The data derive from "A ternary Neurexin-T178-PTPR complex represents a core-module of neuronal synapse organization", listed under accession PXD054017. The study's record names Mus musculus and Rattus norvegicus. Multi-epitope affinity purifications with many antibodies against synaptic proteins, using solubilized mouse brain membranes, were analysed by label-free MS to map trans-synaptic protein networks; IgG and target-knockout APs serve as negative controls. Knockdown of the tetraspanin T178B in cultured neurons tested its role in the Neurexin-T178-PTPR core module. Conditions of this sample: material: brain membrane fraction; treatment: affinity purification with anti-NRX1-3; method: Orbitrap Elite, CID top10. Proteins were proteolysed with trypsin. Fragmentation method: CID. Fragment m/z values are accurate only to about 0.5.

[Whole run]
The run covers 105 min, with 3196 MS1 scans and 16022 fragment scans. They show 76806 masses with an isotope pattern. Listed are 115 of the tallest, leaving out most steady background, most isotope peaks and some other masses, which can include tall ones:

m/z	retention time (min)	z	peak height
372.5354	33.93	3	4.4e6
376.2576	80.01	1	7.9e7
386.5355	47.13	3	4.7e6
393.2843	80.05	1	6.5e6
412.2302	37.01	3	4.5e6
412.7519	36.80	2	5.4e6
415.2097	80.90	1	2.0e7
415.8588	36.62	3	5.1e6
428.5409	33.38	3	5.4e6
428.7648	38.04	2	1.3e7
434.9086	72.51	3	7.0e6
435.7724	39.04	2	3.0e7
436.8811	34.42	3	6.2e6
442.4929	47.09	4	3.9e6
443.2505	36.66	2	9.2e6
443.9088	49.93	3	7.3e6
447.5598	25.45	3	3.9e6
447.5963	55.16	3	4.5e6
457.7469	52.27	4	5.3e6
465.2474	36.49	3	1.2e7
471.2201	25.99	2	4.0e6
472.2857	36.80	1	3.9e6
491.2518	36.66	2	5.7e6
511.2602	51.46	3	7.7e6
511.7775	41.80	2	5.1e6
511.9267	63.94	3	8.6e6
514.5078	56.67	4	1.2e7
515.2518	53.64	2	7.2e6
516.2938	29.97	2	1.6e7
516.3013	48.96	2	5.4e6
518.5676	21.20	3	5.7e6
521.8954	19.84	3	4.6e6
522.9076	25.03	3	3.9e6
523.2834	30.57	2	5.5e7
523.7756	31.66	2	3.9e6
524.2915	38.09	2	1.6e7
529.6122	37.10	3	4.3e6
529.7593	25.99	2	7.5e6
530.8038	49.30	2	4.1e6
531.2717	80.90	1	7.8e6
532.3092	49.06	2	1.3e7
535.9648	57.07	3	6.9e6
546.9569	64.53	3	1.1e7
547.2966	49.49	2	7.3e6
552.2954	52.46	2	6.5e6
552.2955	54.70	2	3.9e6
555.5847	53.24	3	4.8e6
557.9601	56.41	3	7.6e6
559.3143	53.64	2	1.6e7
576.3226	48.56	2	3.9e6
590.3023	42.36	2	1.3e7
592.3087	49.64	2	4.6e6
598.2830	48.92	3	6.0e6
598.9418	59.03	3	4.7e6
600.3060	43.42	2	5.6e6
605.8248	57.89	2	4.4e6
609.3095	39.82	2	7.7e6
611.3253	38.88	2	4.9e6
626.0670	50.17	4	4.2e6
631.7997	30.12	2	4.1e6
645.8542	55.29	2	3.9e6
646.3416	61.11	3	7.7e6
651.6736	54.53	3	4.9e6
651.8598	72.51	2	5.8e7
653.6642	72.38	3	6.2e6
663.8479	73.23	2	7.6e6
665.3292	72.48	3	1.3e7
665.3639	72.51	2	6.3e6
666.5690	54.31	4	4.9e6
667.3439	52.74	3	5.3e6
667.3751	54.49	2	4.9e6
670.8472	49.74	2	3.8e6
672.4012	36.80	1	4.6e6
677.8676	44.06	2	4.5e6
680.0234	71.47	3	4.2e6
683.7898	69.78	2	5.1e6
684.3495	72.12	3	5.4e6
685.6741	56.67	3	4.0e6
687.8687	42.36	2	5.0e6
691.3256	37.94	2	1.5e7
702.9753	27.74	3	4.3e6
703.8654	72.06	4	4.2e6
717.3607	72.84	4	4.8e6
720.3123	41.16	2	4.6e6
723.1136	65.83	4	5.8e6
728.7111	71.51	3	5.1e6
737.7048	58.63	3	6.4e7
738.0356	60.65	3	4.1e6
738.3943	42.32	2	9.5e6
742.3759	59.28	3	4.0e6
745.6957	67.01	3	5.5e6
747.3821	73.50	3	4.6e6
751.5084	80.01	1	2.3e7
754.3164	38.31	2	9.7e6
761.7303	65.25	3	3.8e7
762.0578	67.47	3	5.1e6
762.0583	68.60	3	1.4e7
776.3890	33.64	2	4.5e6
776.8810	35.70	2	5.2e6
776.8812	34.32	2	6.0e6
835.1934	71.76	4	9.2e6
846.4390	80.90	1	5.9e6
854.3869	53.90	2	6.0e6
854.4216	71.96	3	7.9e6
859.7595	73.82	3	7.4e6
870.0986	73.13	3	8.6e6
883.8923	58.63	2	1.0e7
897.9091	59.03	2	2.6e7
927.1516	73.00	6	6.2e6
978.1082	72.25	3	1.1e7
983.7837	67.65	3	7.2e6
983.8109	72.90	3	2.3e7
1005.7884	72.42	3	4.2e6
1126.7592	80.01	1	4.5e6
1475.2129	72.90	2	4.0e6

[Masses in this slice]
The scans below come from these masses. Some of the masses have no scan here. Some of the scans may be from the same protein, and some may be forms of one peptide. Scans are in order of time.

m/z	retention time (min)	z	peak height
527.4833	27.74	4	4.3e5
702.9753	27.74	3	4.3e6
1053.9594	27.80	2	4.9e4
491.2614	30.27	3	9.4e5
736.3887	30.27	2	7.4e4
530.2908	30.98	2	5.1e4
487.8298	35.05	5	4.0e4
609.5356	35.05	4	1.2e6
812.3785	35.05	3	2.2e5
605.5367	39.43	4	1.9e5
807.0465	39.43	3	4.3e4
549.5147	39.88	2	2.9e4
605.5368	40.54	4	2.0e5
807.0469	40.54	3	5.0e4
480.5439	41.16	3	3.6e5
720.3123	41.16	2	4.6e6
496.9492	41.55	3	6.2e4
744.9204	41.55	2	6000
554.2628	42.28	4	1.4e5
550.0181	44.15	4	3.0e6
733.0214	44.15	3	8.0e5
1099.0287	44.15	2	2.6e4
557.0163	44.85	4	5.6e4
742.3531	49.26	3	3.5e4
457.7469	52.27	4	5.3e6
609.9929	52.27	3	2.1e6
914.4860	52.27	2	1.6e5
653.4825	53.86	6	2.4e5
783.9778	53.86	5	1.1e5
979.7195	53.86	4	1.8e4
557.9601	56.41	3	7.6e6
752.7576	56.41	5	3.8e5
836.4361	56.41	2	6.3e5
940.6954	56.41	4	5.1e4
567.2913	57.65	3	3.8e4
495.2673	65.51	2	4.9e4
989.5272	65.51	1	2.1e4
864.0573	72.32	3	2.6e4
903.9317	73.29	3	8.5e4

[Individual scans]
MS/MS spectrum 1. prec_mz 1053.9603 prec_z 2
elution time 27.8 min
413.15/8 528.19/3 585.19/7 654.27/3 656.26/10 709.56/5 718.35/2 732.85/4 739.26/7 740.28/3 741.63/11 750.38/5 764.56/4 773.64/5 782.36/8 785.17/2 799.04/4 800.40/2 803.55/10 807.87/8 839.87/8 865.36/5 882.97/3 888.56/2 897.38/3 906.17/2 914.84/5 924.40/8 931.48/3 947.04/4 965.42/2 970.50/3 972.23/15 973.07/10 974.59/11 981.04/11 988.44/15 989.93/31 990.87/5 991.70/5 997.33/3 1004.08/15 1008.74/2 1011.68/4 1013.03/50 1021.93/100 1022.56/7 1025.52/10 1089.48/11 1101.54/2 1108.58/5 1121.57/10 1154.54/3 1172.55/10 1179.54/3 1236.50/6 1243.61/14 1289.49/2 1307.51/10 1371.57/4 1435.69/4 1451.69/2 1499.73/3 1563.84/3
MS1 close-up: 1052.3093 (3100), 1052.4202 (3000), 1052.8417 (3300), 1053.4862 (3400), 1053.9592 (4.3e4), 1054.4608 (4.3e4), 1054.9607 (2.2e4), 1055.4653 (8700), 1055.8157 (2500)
Assigned peaks: 413.15 = y3, 528.19 = y4, 585.19 = y5, 656.26 = y6, 931.48 = y8, 988.44 = y9, 1089.48 = y10, 1236.50 = y11, 1307.51 = y12, 1435.69 = y13, 718.35 = y13++, 839.87 = y15++, 897.38 = y16++, 947.04 = y17++, 800.40 = b7, 1451.69 = b13, 970.50 = y9-H2O, 1289.49 = y12-H2O, 782.36 = b7-H2O, 1101.54 = b10-H2O
Rank 1: LTVDDQQAM(+15.99)TGQM(+15.99)AGDHTR
ID confidence: secure, 99%

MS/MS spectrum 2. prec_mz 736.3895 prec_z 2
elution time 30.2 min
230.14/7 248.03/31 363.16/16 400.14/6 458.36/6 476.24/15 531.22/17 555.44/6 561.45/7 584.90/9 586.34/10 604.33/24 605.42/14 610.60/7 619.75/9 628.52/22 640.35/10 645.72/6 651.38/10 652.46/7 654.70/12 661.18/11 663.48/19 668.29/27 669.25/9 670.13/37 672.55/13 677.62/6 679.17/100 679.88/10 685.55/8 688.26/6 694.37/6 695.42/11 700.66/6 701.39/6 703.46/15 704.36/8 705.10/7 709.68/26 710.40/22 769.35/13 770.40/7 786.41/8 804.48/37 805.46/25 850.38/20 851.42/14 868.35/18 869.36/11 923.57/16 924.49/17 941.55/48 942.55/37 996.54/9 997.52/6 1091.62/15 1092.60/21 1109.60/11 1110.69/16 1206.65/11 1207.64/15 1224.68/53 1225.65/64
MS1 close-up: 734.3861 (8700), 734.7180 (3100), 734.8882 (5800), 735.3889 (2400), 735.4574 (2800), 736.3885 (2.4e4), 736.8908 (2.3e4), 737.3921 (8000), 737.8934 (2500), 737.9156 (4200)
Assigned peaks: 248.03 = y2, 363.16 = y3, 476.24 = y4, 604.33 = y5, 703.46 = y6, 804.48 = y7, 941.55 = y8, 584.90 = y10++, 628.52 = y11++, 679.17 = y12++, 531.22 = b5, 668.29 = b6, 769.35 = b7, 868.35 = b8, 996.54 = b9, 1109.60 = b10, 555.44 = b10++, 1224.68 = b11, 663.48 = b12++, 230.14 = y2-H2O, 458.36 = y4-H2O, 586.34 = y5-H2O, 685.55 = y6-H2O, 786.41 = y7-H2O, 924.49 = y8-NH3, 400.14 = b4-H2O, 850.38 = b8-H2O, 1091.62 = b10-H2O, 1092.60 = b10-NH3, 1206.65 = b11-H2O, 1207.64 = b11-NH3, 669.25 = b6 isotope, 704.36 = y6 isotope, 770.40 = b7 isotope, 869.36 = b8 isotope, 997.52 = b9 isotope
Rank 1: DTSNLHTVKIDTK
ID confidence: secure, 99%

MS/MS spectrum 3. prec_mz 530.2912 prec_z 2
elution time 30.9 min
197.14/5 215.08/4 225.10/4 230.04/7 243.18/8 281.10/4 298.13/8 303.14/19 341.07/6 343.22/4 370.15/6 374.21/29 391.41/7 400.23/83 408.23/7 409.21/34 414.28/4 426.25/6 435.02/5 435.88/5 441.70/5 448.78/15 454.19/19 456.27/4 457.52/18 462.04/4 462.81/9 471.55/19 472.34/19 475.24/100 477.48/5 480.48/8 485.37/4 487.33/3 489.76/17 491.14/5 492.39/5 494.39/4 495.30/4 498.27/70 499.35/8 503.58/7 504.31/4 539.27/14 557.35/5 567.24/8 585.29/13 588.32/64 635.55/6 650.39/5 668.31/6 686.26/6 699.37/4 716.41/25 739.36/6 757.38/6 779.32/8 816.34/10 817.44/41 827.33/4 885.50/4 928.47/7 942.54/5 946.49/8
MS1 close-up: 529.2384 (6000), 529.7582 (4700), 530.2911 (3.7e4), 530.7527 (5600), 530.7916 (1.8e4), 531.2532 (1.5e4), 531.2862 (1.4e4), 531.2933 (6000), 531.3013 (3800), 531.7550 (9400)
Assigned peaks: 303.14 = y3, 374.21 = y4, 475.24 = y5, 588.32 = y6, 716.41 = y7, 817.44 = y8, 409.21 = y8++, 946.49 = y9, 243.18 = b2, 585.29 = b5, 686.26 = b6, 757.38 = b7, 885.50 = b9, 699.37 = y7-NH3, 400.23 = y8-H2O++, 928.47 = y9-H2O, 225.10 = b2-H2O, 454.19 = b4-H2O, 567.24 = b5-H2O, 668.31 = b6-H2O, 739.36 = b7-H2O, 215.08 = a2, 557.35 = a5
Rank 1: IT(+27.99)TQITAGAR
ID confidence: favoured, 70%
Other possibilities: (+27.99)-ITTQITAGAR [outside chance, 20%]
Localization is not certain.

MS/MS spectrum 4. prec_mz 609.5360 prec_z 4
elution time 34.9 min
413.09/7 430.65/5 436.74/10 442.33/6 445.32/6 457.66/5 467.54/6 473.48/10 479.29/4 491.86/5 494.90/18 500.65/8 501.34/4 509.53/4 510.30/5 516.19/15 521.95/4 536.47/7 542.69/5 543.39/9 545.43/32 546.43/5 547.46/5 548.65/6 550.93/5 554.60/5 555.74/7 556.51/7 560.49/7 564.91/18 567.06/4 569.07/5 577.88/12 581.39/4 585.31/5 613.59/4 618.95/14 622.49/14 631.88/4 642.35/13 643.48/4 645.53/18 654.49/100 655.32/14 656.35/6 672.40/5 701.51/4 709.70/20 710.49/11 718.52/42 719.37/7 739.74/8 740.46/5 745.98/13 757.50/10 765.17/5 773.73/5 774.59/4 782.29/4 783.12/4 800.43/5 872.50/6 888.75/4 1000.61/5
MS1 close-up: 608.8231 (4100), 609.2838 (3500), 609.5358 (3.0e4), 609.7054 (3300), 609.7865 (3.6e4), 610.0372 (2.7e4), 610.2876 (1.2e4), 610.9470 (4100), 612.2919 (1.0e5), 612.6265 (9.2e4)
Assigned peaks: 585.31 = y5, 494.90 = y9++, 545.43 = y10++, 618.95 = y11++, 654.49 = y12++, 718.52 = y13++, 745.98 = y20+++, 442.33 = b4, 543.39 = b5, 642.35 = b6, 757.50 = b7, 872.50 = b8, 1000.61 = b9, 564.91 = b10++, 436.74 = b8++ or y12+++, 643.48 = b6 isotope
Rank 1: SLKLTVDDQQAM(+15.99)TGQM(+15.99)AGDHTR
ID confidence: secure, 99%

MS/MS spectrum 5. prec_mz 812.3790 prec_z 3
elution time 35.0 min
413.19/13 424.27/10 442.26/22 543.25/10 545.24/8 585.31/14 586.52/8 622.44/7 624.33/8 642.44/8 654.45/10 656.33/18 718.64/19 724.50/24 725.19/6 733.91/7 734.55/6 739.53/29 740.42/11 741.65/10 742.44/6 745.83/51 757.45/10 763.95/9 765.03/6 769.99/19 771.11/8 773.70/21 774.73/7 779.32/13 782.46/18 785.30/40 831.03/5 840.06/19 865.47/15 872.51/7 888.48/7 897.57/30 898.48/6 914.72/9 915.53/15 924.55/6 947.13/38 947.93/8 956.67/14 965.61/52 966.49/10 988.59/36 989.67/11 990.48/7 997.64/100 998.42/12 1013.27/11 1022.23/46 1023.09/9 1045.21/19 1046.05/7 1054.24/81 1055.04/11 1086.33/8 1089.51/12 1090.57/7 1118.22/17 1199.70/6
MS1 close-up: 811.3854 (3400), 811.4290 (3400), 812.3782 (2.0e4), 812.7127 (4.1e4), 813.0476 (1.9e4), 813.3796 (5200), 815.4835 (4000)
Same neutral mass as scan 4, in a different charge state and at about the same time. Recurring here: scan 4's b6, b7, b8, y5, y10++, y12++, y13++ and y20+++.
Assigned peaks: 413.19 = y3, 585.31 = y5, 656.33 = y6, 988.59 = y9, 1089.51 = y10, 545.24 = y10++, 654.45 = y12++, 718.64 = y13++, 782.46 = y14++, 840.06 = y15++, 897.57 = y16++, 947.13 = y17++, 997.64 = y18++, 1054.24 = y19++, 1118.22 = y20++, 745.83 = y20+++, 442.26 = b4, 543.25 = b5, 642.44 = b6, 757.45 = b7, 872.51 = b8, 1199.70 = b11, 724.50 = b13++, 785.30 = y7-H2O, 831.03 = y15-H2O++, 888.48 = y16-H2O++, 424.27 = b4-H2O, 624.33 = b6-H2O, 739.53 = b7-H2O, 740.42 = b7-H2O isotope, 989.67 = y9 isotope, 1090.57 = y10 isotope
Rank 1: SLKLTVDDQQAM(+15.99)TGQM(+15.99)AGDHTR
ID confidence: secure, 99%

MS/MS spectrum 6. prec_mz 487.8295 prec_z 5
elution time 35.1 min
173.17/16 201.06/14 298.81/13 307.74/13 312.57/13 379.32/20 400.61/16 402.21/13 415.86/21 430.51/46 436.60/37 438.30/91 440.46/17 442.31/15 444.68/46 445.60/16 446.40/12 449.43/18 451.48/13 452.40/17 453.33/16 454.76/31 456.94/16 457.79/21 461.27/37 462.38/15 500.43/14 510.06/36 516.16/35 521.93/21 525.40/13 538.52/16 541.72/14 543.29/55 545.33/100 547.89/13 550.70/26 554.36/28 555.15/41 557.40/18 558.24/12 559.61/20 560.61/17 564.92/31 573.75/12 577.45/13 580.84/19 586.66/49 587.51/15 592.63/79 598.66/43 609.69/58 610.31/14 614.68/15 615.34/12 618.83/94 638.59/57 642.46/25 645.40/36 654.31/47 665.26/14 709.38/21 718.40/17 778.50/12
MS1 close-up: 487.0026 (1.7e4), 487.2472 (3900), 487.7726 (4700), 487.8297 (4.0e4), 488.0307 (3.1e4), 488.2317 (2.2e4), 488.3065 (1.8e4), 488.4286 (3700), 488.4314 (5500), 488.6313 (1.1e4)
Same neutral mass as scan 4, at another charge and at about the same time. Recurring here: scan 4's b4, b5, b6, b10++, y11++, y12++ and y13++.
Assigned peaks: 618.83 = y11++, 654.31 = y12++, 718.40 = y13++, 598.66 = y16+++, 201.06 = b2, 442.31 = b4, 543.29 = b5, 642.46 = b6, 379.32 = b7++, 564.92 = b10++, 525.40 = b5-H2O, 173.17 = a2, 436.60 = y12+++ or b8++
Rank 1: SLKLTVDDQQAM(+15.99)TGQM(+15.99)AGDHTR
ID confidence: secure, 99%

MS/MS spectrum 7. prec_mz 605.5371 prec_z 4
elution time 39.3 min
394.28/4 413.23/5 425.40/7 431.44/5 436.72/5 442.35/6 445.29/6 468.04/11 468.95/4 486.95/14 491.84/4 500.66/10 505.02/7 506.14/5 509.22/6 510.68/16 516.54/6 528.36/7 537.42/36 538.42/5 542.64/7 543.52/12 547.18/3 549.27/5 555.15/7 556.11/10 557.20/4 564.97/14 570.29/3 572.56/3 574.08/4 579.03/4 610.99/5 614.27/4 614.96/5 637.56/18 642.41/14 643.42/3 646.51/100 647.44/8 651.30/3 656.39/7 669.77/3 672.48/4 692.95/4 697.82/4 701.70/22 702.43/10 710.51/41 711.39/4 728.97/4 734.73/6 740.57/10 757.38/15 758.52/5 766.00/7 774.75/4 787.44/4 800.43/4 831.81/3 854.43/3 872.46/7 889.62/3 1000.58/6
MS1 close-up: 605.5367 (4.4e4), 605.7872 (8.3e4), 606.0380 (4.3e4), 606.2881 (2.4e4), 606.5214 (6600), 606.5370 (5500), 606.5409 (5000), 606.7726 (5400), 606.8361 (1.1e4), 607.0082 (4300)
Against scan 6, the neutral mass is about 15.99 Da lighter. The peaks in common include scan 6's b4, b5, b6 and b10++. Moved by the same mass, divided by the ion's charge: scan 6's y12++ to 646.51, y13++ to 710.51.
Assigned peaks: 413.23 = y3, 528.36 = y4, 656.39 = y6, 787.44 = y7, 486.95 = y9++, 537.42 = y10++, 646.51 = y12++, 710.51 = y13++, 442.35 = b4, 543.52 = b5, 642.41 = b6, 757.38 = b7, 872.46 = b8, 1000.58 = b9, 500.66 = b9++, 564.97 = b10++, 637.56 = y12-H2O++, 740.57 = y20+++ or b7-NH3, 643.42 = b6 isotope, 758.52 = b7 isotope
Rank 1: SLKLTVDDQQAM(+15.99)TGQMAGDHTR
ID confidence: secure, 98%

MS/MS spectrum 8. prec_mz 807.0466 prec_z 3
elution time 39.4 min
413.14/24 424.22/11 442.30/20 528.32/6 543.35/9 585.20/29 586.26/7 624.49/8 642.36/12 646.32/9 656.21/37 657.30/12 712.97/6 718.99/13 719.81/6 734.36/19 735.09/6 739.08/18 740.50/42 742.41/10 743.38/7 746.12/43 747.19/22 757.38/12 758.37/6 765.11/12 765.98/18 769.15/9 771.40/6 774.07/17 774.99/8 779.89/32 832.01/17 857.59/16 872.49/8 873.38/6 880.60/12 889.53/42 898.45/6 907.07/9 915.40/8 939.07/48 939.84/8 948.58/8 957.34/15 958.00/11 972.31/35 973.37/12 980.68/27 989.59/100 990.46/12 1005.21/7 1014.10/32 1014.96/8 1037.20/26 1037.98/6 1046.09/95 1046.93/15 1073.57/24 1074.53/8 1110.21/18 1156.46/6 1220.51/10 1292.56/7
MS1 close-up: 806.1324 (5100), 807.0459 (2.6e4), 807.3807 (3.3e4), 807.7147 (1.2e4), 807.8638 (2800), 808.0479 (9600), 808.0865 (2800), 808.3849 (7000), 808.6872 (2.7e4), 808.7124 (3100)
Same neutral mass as scan 7, in a different charge state and at about the same time. Shared peaks include that scan's b5, b6, b7, b8, y3, y4, y6 and y12++.
Assigned peaks: 413.14 = y3, 528.32 = y4, 585.20 = y5, 656.21 = y6, 915.40 = y8, 972.31 = y9, 1220.51 = y11, 646.32 = y12++, 832.01 = y15++, 889.53 = y16++, 939.07 = y17++, 989.59 = y18++, 1046.09 = y19++, 1110.21 = y20++, 740.50 = y20+++, 442.30 = b4, 543.35 = b5, 642.36 = b6, 757.38 = b7, 872.49 = b8, 424.22 = b4-H2O, 586.26 = y5 isotope, 657.30 = y6 isotope, 758.37 = b7 isotope, 973.37 = y9 isotope
Rank 1: SLKLTVDDQQAM(+15.99)TGQMAGDHTR
ID confidence: secure, 99%

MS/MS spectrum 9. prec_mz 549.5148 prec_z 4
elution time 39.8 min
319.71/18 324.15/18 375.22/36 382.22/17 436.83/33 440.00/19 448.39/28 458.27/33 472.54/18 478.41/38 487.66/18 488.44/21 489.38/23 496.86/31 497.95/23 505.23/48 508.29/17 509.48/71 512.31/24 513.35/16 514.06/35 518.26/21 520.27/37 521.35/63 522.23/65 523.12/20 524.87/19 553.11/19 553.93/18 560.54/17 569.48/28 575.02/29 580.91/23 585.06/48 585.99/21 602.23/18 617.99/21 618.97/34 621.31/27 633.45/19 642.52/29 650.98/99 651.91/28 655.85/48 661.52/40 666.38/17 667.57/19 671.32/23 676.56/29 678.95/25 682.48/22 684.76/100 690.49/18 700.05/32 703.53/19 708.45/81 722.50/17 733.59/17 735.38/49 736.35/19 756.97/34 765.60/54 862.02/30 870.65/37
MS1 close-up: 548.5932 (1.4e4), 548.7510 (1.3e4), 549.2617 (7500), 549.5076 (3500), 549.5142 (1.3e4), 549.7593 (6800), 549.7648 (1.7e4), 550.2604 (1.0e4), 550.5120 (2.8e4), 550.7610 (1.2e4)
Assigned peaks: 375.22 = y3, 522.23 = y4, 621.31 = y5, 735.38 = y6, 650.98 = y10++, 708.45 = y11++, 765.60 = y12++, 870.65 = y14++, 661.52 = y16+++, 553.11 = b6, 666.38 = b7, 448.39 = b9++, 505.23 = b10++, 569.48 = b11++, 523.12 = y4 isotope, 736.35 = y6 isotope
Rank 1: GS(-18.01)SNKPLNDNQWHNVM(+15.99)ISR
ID confidence: uncertain, 45%
Other possibilities: GSS(-18.01)NKPLNDNQWHNVM(+15.99)ISR [uncertain, 40%]; something unlisted [outside chance, 15%]
Localization is not certain.

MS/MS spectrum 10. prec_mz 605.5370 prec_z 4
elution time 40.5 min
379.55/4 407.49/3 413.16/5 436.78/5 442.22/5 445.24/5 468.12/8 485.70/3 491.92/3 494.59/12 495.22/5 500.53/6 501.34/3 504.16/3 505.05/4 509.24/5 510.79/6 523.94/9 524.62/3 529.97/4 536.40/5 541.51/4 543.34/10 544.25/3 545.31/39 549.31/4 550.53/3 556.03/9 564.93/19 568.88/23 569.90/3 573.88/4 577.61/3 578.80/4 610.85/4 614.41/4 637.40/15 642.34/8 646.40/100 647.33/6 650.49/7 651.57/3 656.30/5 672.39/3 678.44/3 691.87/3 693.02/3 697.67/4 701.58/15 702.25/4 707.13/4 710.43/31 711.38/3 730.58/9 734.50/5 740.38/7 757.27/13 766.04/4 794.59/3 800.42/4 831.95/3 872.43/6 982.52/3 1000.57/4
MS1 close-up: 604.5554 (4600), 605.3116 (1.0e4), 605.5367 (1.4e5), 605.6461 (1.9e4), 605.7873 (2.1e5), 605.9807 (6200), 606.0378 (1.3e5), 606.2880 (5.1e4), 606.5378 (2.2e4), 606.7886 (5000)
The same precursor as scan 7. A modification may sit on another residue here, which would move the fragments between the two sites. Recurring here: scan 7's b7, b8, b9, b10++, y3, y6, y12++ and y13++.
Assigned peaks: 413.16 = y3, 656.30 = y6, 494.59 = y9++, 545.31 = y10++, 646.40 = y12++, 710.43 = y13++, 442.22 = b4, 543.34 = b5, 642.34 = b6, 757.27 = b7, 872.43 = b8, 1000.57 = b9, 564.93 = b10++, 637.40 = y12-H2O++, 544.25 = b5 isotope
Rank 1: SLKLTVDDQQAMTGQM(+15.99)AGDHTR
ID confidence: probable, 95%

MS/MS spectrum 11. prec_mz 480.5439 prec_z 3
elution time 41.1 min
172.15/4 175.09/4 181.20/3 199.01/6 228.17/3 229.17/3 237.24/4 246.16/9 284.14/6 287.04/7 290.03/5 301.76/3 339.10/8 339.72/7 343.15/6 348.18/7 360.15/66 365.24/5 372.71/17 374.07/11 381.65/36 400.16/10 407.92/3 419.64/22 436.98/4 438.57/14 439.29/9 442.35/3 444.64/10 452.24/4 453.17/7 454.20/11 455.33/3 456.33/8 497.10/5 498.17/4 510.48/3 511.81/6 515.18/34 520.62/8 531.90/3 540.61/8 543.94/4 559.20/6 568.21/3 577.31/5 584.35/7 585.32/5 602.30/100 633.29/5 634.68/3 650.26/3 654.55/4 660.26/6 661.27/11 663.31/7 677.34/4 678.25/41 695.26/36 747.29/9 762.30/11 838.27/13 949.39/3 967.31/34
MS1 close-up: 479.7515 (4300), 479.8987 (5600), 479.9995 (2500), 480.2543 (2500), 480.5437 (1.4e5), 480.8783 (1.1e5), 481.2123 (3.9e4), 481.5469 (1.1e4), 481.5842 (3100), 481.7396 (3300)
Assigned peaks: 175.09 = y1, 246.16 = y2, 360.15 = y3, 602.30 = y5, 762.30 = y6, 381.65 = y6++, 577.31 = y9++, 663.31 = y11++, 172.15 = b2, 287.04 = b3, 400.16 = b4, 515.18 = b5, 678.25 = b6, 339.72 = b6++, 838.27 = b7, 419.64 = b7++, 967.31 = b8, 633.29 = b11++, 343.15 = y3-NH3, 584.35 = y5-H2O, 372.71 = y6-H2O++, 454.20 = y7-H2O++, 660.26 = b6-H2O
Rank 1: NGDIDYC(+57.02)ELNAR
ID confidence: secure, 99%

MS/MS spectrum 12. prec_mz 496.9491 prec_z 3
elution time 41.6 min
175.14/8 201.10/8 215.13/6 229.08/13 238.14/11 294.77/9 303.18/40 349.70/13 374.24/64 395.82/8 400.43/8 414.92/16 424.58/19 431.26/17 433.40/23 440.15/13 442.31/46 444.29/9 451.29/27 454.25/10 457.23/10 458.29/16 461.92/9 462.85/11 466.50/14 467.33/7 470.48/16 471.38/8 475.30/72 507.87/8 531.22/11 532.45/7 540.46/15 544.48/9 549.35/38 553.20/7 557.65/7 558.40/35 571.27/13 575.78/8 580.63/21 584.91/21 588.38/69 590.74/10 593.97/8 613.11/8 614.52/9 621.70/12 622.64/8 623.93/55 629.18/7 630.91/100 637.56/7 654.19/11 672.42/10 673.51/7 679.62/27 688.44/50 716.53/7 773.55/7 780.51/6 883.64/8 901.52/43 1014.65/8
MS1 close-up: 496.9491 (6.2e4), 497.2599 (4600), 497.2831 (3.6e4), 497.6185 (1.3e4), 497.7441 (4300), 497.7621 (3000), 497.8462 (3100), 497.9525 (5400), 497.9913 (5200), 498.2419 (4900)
Assigned peaks: 175.14 = y1, 303.18 = y3, 374.24 = y4, 475.30 = y5, 238.14 = y5++, 588.38 = y6, 294.77 = y6++, 716.53 = y7, 580.63 = y11++, 630.91 = y12++, 688.44 = y13++, 458.29 = b4, 672.42 = b6, 773.55 = b7, 901.52 = b8, 1014.65 = b9, 558.40 = b10++, 593.97 = b11++, 457.23 = y5-H2O, 349.70 = y7-H2O++, 400.43 = y8-H2O++, 442.31 = b8-H2O++, 549.35 = b10-H2O++, 584.91 = b11-H2O++, 201.10 = a2
Rank 1: IDTKITTQITAGAR
ID confidence: secure, 99%

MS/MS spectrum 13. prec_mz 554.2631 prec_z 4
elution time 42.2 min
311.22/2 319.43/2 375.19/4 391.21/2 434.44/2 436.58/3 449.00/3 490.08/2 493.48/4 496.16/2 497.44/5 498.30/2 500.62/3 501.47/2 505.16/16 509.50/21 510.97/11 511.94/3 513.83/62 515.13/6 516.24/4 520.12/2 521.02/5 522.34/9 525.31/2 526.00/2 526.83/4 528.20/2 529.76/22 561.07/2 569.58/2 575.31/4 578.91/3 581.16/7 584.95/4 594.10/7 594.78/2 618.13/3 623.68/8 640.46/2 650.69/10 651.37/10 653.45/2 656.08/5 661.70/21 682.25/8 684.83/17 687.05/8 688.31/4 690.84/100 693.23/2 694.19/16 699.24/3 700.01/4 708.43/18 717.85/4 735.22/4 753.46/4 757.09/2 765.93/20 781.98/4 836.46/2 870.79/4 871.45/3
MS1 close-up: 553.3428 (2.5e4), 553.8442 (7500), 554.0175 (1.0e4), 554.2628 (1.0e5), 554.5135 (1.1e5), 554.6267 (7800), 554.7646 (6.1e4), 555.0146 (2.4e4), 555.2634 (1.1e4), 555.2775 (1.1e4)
Assigned peaks: 375.19 = y3, 522.34 = y4, 529.76 = y8++, 650.69 = y10++, 708.43 = y11++, 765.93 = y12++, 510.97 = y12+++, 661.70 = y16+++, 690.84 = y17+++, 505.16 = y4-NH3 or y12-H2O+++
Rank 1: GSSNKPLN(+0.98)DNQWHNVM(+15.99)ISR
ID confidence: uncertain, 50%
Other possibilities: GSSNKPLNDN(+0.98)QWHNVM(+15.99)ISR [outside chance, 30%]; GSSNKPLNDNQ(+0.98)WHNVM(+15.99)ISR [outside chance, 15%]
Localization is not certain.

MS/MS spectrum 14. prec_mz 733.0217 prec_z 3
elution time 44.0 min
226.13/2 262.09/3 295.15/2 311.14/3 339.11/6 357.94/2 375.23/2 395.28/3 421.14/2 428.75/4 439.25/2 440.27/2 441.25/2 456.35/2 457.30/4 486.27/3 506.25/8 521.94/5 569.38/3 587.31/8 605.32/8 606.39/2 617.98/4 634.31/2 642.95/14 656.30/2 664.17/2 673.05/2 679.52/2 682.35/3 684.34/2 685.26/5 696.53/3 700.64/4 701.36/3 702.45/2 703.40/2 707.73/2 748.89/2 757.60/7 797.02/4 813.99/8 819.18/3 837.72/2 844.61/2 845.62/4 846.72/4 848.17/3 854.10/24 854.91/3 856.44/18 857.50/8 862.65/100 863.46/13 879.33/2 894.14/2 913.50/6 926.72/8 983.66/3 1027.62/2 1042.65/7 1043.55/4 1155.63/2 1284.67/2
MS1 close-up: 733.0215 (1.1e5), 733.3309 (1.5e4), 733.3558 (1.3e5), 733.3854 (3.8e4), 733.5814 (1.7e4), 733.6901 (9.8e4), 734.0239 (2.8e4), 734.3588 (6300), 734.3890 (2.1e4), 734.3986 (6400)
Assigned peaks: 262.09 = y2, 375.23 = y3, 506.25 = y4, 605.32 = y5, 856.44 = y7, 1042.65 = y8, 1284.67 = y10, 642.95 = y10++, 813.99 = y13++, 862.65 = y14++, 983.66 = y16++, 684.34 = b7, 913.50 = b9, 1155.63 = b11, 797.02 = b14++, 587.31 = y5-H2O, 701.36 = y6-H2O, 854.10 = y14-NH3++, 606.39 = y5 isotope, 857.50 = y7 isotope, 1043.55 = y8 isotope
Rank 1: GSSNKPLNDNQWHNVMISR
ID confidence: secure, 99%

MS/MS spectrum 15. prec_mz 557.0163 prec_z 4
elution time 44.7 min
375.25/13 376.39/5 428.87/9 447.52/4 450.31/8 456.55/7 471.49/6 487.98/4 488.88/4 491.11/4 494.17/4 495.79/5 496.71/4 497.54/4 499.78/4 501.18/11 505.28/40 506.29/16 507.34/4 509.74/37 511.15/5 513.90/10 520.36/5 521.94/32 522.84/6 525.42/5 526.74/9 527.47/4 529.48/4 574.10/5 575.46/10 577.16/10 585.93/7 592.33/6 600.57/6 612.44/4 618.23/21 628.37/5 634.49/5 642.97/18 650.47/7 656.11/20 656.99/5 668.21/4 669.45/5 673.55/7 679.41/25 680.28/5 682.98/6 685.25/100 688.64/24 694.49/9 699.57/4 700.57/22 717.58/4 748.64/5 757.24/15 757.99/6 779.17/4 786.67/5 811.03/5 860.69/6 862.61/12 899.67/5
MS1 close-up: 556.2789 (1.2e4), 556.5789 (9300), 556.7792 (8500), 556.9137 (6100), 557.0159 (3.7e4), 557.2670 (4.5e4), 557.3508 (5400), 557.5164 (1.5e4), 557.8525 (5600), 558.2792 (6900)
Assigned peaks: 375.25 = y3, 521.94 = y8++, 642.97 = y10++, 700.57 = y11++, 757.24 = y12++, 505.28 = y12+++, 862.61 = y14++, 575.46 = y14+++, 618.23 = y15+++, 656.11 = y16+++, 694.49 = b7-H2O, 428.87 = y7++ or y10+++, 685.25 = b12++ or y17+++, 376.39 = y3 isotope
Rank 1: (+27.99)-GSSNKPLNDNQWHNVMISR
ID confidence: outside chance, 35%
Other possibilities: GSS(+27.99)NKPLNDNQWHNVMISR [outside chance, 25%]; GS(+27.99)SNKPLNDNQWHNVMISR [outside chance, 20%]; GSSNK(+27.99)PLNDNQWHNVMISR [outside chance, 10%]; something unlisted [outside chance, 10%]
Localization is not certain.

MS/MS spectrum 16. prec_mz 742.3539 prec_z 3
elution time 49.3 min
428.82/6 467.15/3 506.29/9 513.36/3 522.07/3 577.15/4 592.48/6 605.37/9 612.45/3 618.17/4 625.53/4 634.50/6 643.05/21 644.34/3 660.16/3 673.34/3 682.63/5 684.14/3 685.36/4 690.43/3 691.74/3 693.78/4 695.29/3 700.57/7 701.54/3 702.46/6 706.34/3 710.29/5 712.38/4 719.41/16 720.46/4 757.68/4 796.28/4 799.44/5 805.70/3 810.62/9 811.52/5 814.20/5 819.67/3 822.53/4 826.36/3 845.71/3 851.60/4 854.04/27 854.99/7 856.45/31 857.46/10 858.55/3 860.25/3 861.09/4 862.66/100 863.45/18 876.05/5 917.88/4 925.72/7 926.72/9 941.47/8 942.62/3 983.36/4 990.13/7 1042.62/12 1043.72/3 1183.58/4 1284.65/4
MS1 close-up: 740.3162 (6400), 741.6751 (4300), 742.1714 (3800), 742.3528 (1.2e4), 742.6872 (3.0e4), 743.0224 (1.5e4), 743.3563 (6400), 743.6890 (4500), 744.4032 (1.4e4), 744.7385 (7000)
Assigned peaks: 506.29 = y4, 605.37 = y5, 719.41 = y6, 856.45 = y7, 1042.62 = y8, 1284.65 = y10, 643.05 = y10++, 862.66 = y14++, 926.72 = y15++, 712.38 = b7, 826.36 = b8, 941.47 = b9, 1183.58 = b11, 592.48 = b11++, 810.62 = b14++, 720.46 = y6 isotope, 857.46 = y7 isotope, 942.62 = b9 isotope, 1043.72 = y8 isotope
Rank 1: (+27.99)-GSSNKPLNDNQWHNVMISR
ID confidence: uncertain, 40%
Other possibilities: GSS(+27.99)NKPLNDNQWHNVMISR [outside chance, 25%]; GS(+27.99)SNKPLNDNQWHNVMISR [outside chance, 25%]
Localization is not certain.

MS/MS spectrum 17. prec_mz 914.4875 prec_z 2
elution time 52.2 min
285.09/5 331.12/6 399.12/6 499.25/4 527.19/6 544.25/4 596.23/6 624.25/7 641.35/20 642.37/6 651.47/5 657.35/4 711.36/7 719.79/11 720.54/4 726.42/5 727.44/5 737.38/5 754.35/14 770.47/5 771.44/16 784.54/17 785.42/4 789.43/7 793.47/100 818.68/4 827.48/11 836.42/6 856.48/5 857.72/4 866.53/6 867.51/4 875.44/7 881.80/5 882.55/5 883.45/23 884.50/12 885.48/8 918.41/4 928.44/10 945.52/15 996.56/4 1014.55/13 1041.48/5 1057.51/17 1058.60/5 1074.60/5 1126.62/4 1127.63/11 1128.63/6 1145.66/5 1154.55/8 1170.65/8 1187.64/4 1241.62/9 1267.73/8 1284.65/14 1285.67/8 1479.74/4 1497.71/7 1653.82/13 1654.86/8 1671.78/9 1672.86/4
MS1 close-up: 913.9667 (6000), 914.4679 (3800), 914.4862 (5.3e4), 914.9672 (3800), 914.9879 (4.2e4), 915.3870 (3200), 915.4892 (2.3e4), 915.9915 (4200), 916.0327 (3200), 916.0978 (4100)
Assigned peaks: 331.12 = y2, 945.52 = y8, 1074.60 = y9, 1187.64 = y10, 651.47 = y11++, 719.79 = y12++, 793.47 = y13++, 527.19 = b4, 641.35 = b5, 754.35 = b6, 883.45 = b7, 1041.48 = b9, 1154.55 = b10, 1267.73 = b11, 1497.71 = b13, 1653.82 = b14, 544.25 = y4-NH3, 657.35 = y5-NH3, 770.47 = y6-NH3, 928.44 = y8-NH3, 1057.51 = y9-NH3, 1170.65 = y10-NH3, 1284.65 = y11-NH3, 784.54 = y13-H2O++, 624.25 = b5-NH3, 737.38 = b6-NH3, 866.53 = b7-NH3, 1479.74 = b13-H2O, 499.25 = a4, 726.42 = a6, 1126.62 = a10, 827.48 = y7-NH3 or b14++, 642.37 = b5 isotope, 867.51 = b7-NH3 isotope, 884.50 = b7 isotope, 1058.60 = y9-NH3 isotope, 1285.67 = y11-NH3 isotope, 1654.86 = b14 isotope
Rank 1: LEFHNIETGIITERR
ID confidence: secure, 99%

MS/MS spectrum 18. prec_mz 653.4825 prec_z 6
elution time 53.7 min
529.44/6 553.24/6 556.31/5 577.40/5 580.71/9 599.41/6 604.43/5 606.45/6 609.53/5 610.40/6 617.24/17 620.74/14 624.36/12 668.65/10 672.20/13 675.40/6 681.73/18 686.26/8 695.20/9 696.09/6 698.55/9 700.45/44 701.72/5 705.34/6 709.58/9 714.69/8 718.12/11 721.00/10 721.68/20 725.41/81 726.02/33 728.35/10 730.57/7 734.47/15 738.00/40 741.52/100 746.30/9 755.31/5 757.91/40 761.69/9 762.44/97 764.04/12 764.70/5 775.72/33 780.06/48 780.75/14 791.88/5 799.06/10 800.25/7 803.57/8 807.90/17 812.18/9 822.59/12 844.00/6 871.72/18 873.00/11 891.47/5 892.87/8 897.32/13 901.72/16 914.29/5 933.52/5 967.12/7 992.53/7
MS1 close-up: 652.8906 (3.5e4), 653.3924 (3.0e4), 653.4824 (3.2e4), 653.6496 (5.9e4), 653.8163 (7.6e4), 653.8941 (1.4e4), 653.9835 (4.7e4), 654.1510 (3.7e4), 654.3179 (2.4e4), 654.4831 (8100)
Assigned peaks: 741.52 = y18+++, 780.06 = y19+++, 672.20 = b6
Rank 1: LTVDDQQAM(+15.99)TGQM(+15.99)AGDHTRLEFHNIETGIITERR
ID confidence: probable, 90%

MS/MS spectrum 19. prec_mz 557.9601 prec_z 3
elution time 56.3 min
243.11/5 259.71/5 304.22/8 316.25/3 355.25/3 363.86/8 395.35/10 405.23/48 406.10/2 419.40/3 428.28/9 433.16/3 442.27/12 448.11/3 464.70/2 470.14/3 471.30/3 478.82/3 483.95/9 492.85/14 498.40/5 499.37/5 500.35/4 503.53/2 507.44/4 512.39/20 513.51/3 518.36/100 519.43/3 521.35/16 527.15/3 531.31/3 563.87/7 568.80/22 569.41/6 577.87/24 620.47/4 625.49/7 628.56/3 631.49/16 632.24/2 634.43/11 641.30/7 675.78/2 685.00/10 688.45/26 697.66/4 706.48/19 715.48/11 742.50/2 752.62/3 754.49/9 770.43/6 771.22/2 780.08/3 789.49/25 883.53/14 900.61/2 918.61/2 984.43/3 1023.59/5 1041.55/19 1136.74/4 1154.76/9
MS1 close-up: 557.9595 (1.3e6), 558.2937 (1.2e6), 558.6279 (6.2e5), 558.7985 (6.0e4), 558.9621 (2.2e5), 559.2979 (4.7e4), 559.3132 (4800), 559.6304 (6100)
Compared with scan 17, this peptide measures about 156.10 Da lighter. The peaks in common include that scan's b5, b6, b7, b9 and b10. Shifted by that mass, divided by the ion's charge: that scan's y8 to 789.49 (y7 here), y9 to 918.61 (y8 here), y13++ to 715.48 (y12++ here).
Assigned peaks: 304.22 = y2, 405.23 = y3, 518.36 = y4, 259.71 = y4++, 631.49 = y5, 316.25 = y5++, 688.45 = y6, 789.49 = y7, 395.35 = y7++, 918.61 = y8, 428.28 = y11+++, 715.48 = y12++, 780.08 = y13++, 243.11 = b2, 641.30 = b5, 754.49 = b6, 883.53 = b7, 442.27 = b7++, 492.85 = b8++, 1041.55 = b9, 521.35 = b9++, 1154.76 = b10, 577.87 = b10++, 634.43 = b11++, 685.00 = b12++, 706.48 = y12-H2O++, 483.95 = b8-H2O++, 512.39 = b9-H2O++, 568.80 = b10-H2O++, 406.10 = y3 isotope, 519.43 = y4 isotope
Rank 1: LEFHNIETGIITER
ID confidence: secure, 99%

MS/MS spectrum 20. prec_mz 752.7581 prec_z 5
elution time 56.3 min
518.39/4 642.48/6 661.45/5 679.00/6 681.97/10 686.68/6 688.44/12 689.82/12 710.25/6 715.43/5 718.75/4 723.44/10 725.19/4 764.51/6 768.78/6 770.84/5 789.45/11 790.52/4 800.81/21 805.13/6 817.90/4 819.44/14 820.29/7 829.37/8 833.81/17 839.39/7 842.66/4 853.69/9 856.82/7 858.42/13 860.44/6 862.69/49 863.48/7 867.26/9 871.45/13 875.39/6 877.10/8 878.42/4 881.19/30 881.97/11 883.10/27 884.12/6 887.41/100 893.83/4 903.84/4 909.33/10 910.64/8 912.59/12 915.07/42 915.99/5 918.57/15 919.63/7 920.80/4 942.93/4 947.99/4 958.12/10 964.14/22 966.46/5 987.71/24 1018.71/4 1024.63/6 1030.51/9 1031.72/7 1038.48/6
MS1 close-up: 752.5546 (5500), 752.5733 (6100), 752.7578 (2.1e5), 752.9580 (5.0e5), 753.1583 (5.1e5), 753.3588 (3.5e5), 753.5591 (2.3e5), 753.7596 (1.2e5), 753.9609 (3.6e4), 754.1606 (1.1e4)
Relative to scan 19, this peptide measures about 2087.90 Da heavier. Recurring here: that scan's y4, y6, y7 and y8.
Assigned peaks: 518.39 = y4, 688.44 = y6, 789.45 = y7, 918.57 = y8, 819.44 = y21+++, 881.19 = y23+++, 915.07 = y24+++, 964.14 = y25+++, 987.71 = y26+++, 1030.51 = y27+++, 871.45 = b8, 790.52 = y7 isotope, 919.63 = y8 isotope
Rank 1: LTVDDQQAM(+15.99)TGQM(+15.99)AGDHTRLEFHNIETGIITER
ID confidence: secure, 98%

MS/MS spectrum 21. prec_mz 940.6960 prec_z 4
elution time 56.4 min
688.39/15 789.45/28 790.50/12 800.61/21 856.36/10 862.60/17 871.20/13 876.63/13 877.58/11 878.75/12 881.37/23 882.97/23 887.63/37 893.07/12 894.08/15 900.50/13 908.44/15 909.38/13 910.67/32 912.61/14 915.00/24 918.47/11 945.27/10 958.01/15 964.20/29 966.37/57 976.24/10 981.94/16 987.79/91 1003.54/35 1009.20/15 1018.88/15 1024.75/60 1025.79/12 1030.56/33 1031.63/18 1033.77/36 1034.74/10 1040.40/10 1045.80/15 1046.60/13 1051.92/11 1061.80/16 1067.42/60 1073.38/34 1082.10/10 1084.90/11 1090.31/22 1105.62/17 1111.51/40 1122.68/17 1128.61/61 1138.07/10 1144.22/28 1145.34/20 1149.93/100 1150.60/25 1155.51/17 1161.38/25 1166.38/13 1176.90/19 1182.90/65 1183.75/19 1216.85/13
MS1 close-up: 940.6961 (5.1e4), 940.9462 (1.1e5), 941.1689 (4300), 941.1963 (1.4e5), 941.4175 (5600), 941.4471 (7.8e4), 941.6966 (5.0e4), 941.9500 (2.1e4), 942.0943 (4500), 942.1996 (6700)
The same neutral mass as scan 20, in a different charge state and at about the same time. Recurring here: that scan's y6, y7, y8, y26+++ and y27+++.
Assigned peaks: 688.39 = y6, 789.45 = y7, 918.47 = y8, 1033.77 = y17++, 987.79 = y26+++, 1030.56 = y27+++, 1111.51 = y29+++, 1149.93 = y30+++, 1182.90 = y31+++, 910.67 = b24+++, 790.50 = y7 isotope
Rank 1: LTVDDQQAM(+15.99)TGQM(+15.99)AGDHTRLEFHNIETGIITER
ID confidence: secure, 99%

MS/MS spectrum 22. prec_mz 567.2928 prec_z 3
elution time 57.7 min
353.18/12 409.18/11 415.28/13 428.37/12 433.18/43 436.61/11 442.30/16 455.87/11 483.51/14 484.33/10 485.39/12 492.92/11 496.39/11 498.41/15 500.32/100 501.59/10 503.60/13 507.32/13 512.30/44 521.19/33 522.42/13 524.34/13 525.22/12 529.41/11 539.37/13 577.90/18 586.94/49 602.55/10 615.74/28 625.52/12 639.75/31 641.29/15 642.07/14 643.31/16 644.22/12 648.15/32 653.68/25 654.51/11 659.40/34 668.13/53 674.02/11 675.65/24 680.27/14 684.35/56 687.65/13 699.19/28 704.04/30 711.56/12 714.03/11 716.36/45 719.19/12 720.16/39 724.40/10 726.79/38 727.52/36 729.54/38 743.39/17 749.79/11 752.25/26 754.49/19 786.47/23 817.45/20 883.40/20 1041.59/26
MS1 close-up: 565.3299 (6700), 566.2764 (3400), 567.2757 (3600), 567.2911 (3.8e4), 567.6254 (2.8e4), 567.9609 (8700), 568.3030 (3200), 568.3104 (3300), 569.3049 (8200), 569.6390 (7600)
Relative to scan 19, this peptide measures about 28.00 Da heavier. The peaks in common include that scan's b5, b7, b7++, b8++, b9++ and b10++. Moved by the same mass, divided by the ion's charge: scan 19's y3 to 433.18, y5 to 659.40, y6 to 716.36, y7 to 817.45, y7++ to 409.18.
Assigned peaks: 433.18 = y3, 659.40 = y5, 716.36 = y6, 817.45 = y7, 409.18 = y7++, 729.54 = y12++, 641.29 = b5, 883.40 = b7, 442.30 = b7++, 492.92 = b8++, 521.19 = b9++, 577.90 = b10++, 512.30 = b9-H2O++, 754.49 = b13-H2O++ or b6, 1041.59 = b9 or y9-H2O
Rank 1: LEFHNIETGIIT(+27.99)ER
ID confidence: probable, 85%
Other possibilities: something unlisted [outside chance, 15%]

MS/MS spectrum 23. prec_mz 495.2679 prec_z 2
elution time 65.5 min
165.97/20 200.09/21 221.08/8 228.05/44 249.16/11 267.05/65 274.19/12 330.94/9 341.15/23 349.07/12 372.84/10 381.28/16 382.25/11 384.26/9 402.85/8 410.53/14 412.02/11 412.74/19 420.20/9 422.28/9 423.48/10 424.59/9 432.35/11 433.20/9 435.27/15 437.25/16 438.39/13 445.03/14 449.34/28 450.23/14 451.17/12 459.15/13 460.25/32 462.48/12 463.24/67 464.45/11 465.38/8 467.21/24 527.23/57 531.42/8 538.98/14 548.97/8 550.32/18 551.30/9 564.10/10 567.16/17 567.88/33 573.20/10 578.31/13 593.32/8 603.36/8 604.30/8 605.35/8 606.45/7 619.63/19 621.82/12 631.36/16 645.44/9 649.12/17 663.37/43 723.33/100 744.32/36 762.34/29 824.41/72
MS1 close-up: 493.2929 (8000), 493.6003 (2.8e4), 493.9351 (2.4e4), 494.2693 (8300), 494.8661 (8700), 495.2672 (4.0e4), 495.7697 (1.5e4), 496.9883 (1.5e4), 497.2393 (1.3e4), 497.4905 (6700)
Assigned peaks: 165.97 = y1, 267.05 = y2, 463.24 = y4, 578.31 = y5, 649.12 = y6, 762.34 = y7, 228.05 = b2, 341.15 = b3, 527.23 = b5, 723.33 = b7, 824.41 = b8, 200.09 = a2
Rank 1: NIIADPVTF
ID confidence: secure, 99%

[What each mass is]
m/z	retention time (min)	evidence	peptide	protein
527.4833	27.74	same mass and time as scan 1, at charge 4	LTVDDQQAM(+15.99)TGQM(+15.99)AGDHTR	Nrxn1
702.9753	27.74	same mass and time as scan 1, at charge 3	LTVDDQQAM(+15.99)TGQM(+15.99)AGDHTR	Nrxn1
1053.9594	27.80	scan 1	LTVDDQQAM(+15.99)TGQM(+15.99)AGDHTR	Nrxn1
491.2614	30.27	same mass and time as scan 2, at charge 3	DTSNLHTVKIDTK	Nrxn1
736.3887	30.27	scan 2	DTSNLHTVKIDTK	Nrxn1
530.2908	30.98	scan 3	IT(+27.99)TQITAGAR (site uncertain)	Nrxn1
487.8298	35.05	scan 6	SLKLTVDDQQAM(+15.99)TGQM(+15.99)AGDHTR	Nrxn1
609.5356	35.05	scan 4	SLKLTVDDQQAM(+15.99)TGQM(+15.99)AGDHTR	Nrxn1
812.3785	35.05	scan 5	SLKLTVDDQQAM(+15.99)TGQM(+15.99)AGDHTR	Nrxn1
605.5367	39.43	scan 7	SLKLTVDDQQAM(+15.99)TGQMAGDHTR	Nrxn1
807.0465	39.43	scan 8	SLKLTVDDQQAM(+15.99)TGQMAGDHTR	Nrxn1
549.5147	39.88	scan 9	GS(-18.01)SNKPLNDNQWHNVM(+15.99)ISR (site uncertain)	Nrxn1
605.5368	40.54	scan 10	SLKLTVDDQQAMTGQM(+15.99)AGDHTR	Nrxn1
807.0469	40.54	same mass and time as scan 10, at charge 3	SLKLTVDDQQAMTGQM(+15.99)AGDHTR	Nrxn1
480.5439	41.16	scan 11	NGDIDYC(+57.02)ELNAR	Nrxn1
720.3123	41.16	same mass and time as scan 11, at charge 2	NGDIDYC(+57.02)ELNAR	Nrxn1
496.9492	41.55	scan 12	IDTKITTQITAGAR	Nrxn1
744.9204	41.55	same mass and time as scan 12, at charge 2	IDTKITTQITAGAR	Nrxn1
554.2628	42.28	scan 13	GSSNKPLN(+0.98)DNQWHNVM(+15.99)ISR (site uncertain)	Nrxn1
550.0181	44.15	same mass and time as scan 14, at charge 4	GSSNKPLNDNQWHNVMISR	Nrxn1
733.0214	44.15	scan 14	GSSNKPLNDNQWHNVMISR	Nrxn1
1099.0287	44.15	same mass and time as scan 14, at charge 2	GSSNKPLNDNQWHNVMISR	Nrxn1
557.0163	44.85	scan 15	(+27.99)-GSSNKPLNDNQWHNVMISR (site uncertain)	Nrxn1
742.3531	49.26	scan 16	(+27.99)-GSSNKPLNDNQWHNVMISR (site uncertain)	Nrxn1
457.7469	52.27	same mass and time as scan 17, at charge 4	LEFHNIETGIITERR	Nrxn1
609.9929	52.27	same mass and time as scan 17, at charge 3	LEFHNIETGIITERR	Nrxn1
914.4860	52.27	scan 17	LEFHNIETGIITERR	Nrxn1
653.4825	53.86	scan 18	LTVDDQQAM(+15.99)TGQM(+15.99)AGDHTRLEFHNIETGIITERR	Nrxn1
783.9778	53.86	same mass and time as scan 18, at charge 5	LTVDDQQAM(+15.99)TGQM(+15.99)AGDHTRLEFHNIETGIITERR	Nrxn1
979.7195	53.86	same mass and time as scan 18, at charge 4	LTVDDQQAM(+15.99)TGQM(+15.99)AGDHTRLEFHNIETGIITERR	Nrxn1
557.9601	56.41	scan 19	LEFHNIETGIITER	Nrxn1
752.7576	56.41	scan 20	LTVDDQQAM(+15.99)TGQM(+15.99)AGDHTRLEFHNIETGIITER	Nrxn1
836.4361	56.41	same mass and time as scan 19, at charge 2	LEFHNIETGIITER	Nrxn1
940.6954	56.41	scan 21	LTVDDQQAM(+15.99)TGQM(+15.99)AGDHTRLEFHNIETGIITER	Nrxn1
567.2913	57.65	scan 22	LEFHNIETGIIT(+27.99)ER	Nrxn1
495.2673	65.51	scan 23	NIIADPVTF	Nrxn1 (or a close relative)
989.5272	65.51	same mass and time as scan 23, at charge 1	NIIADPVTF	Nrxn1 (or a close relative)
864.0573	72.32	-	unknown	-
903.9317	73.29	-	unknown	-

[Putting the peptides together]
- Scans 1, 2, 3, 4, 5, 6, 7, 8, 9, 10, 11, 12, 13, 14, 15, 16, 17, 18, 19, 20, 21, 22 and 23: 12 peptides of Neurexin-1 (Nrxn1, Q9CS84). These scans cover residues 827-863, 892-903, 908-916 and 984-1025 of its 1514 residues. 1 of the peptides could also come from a close relative.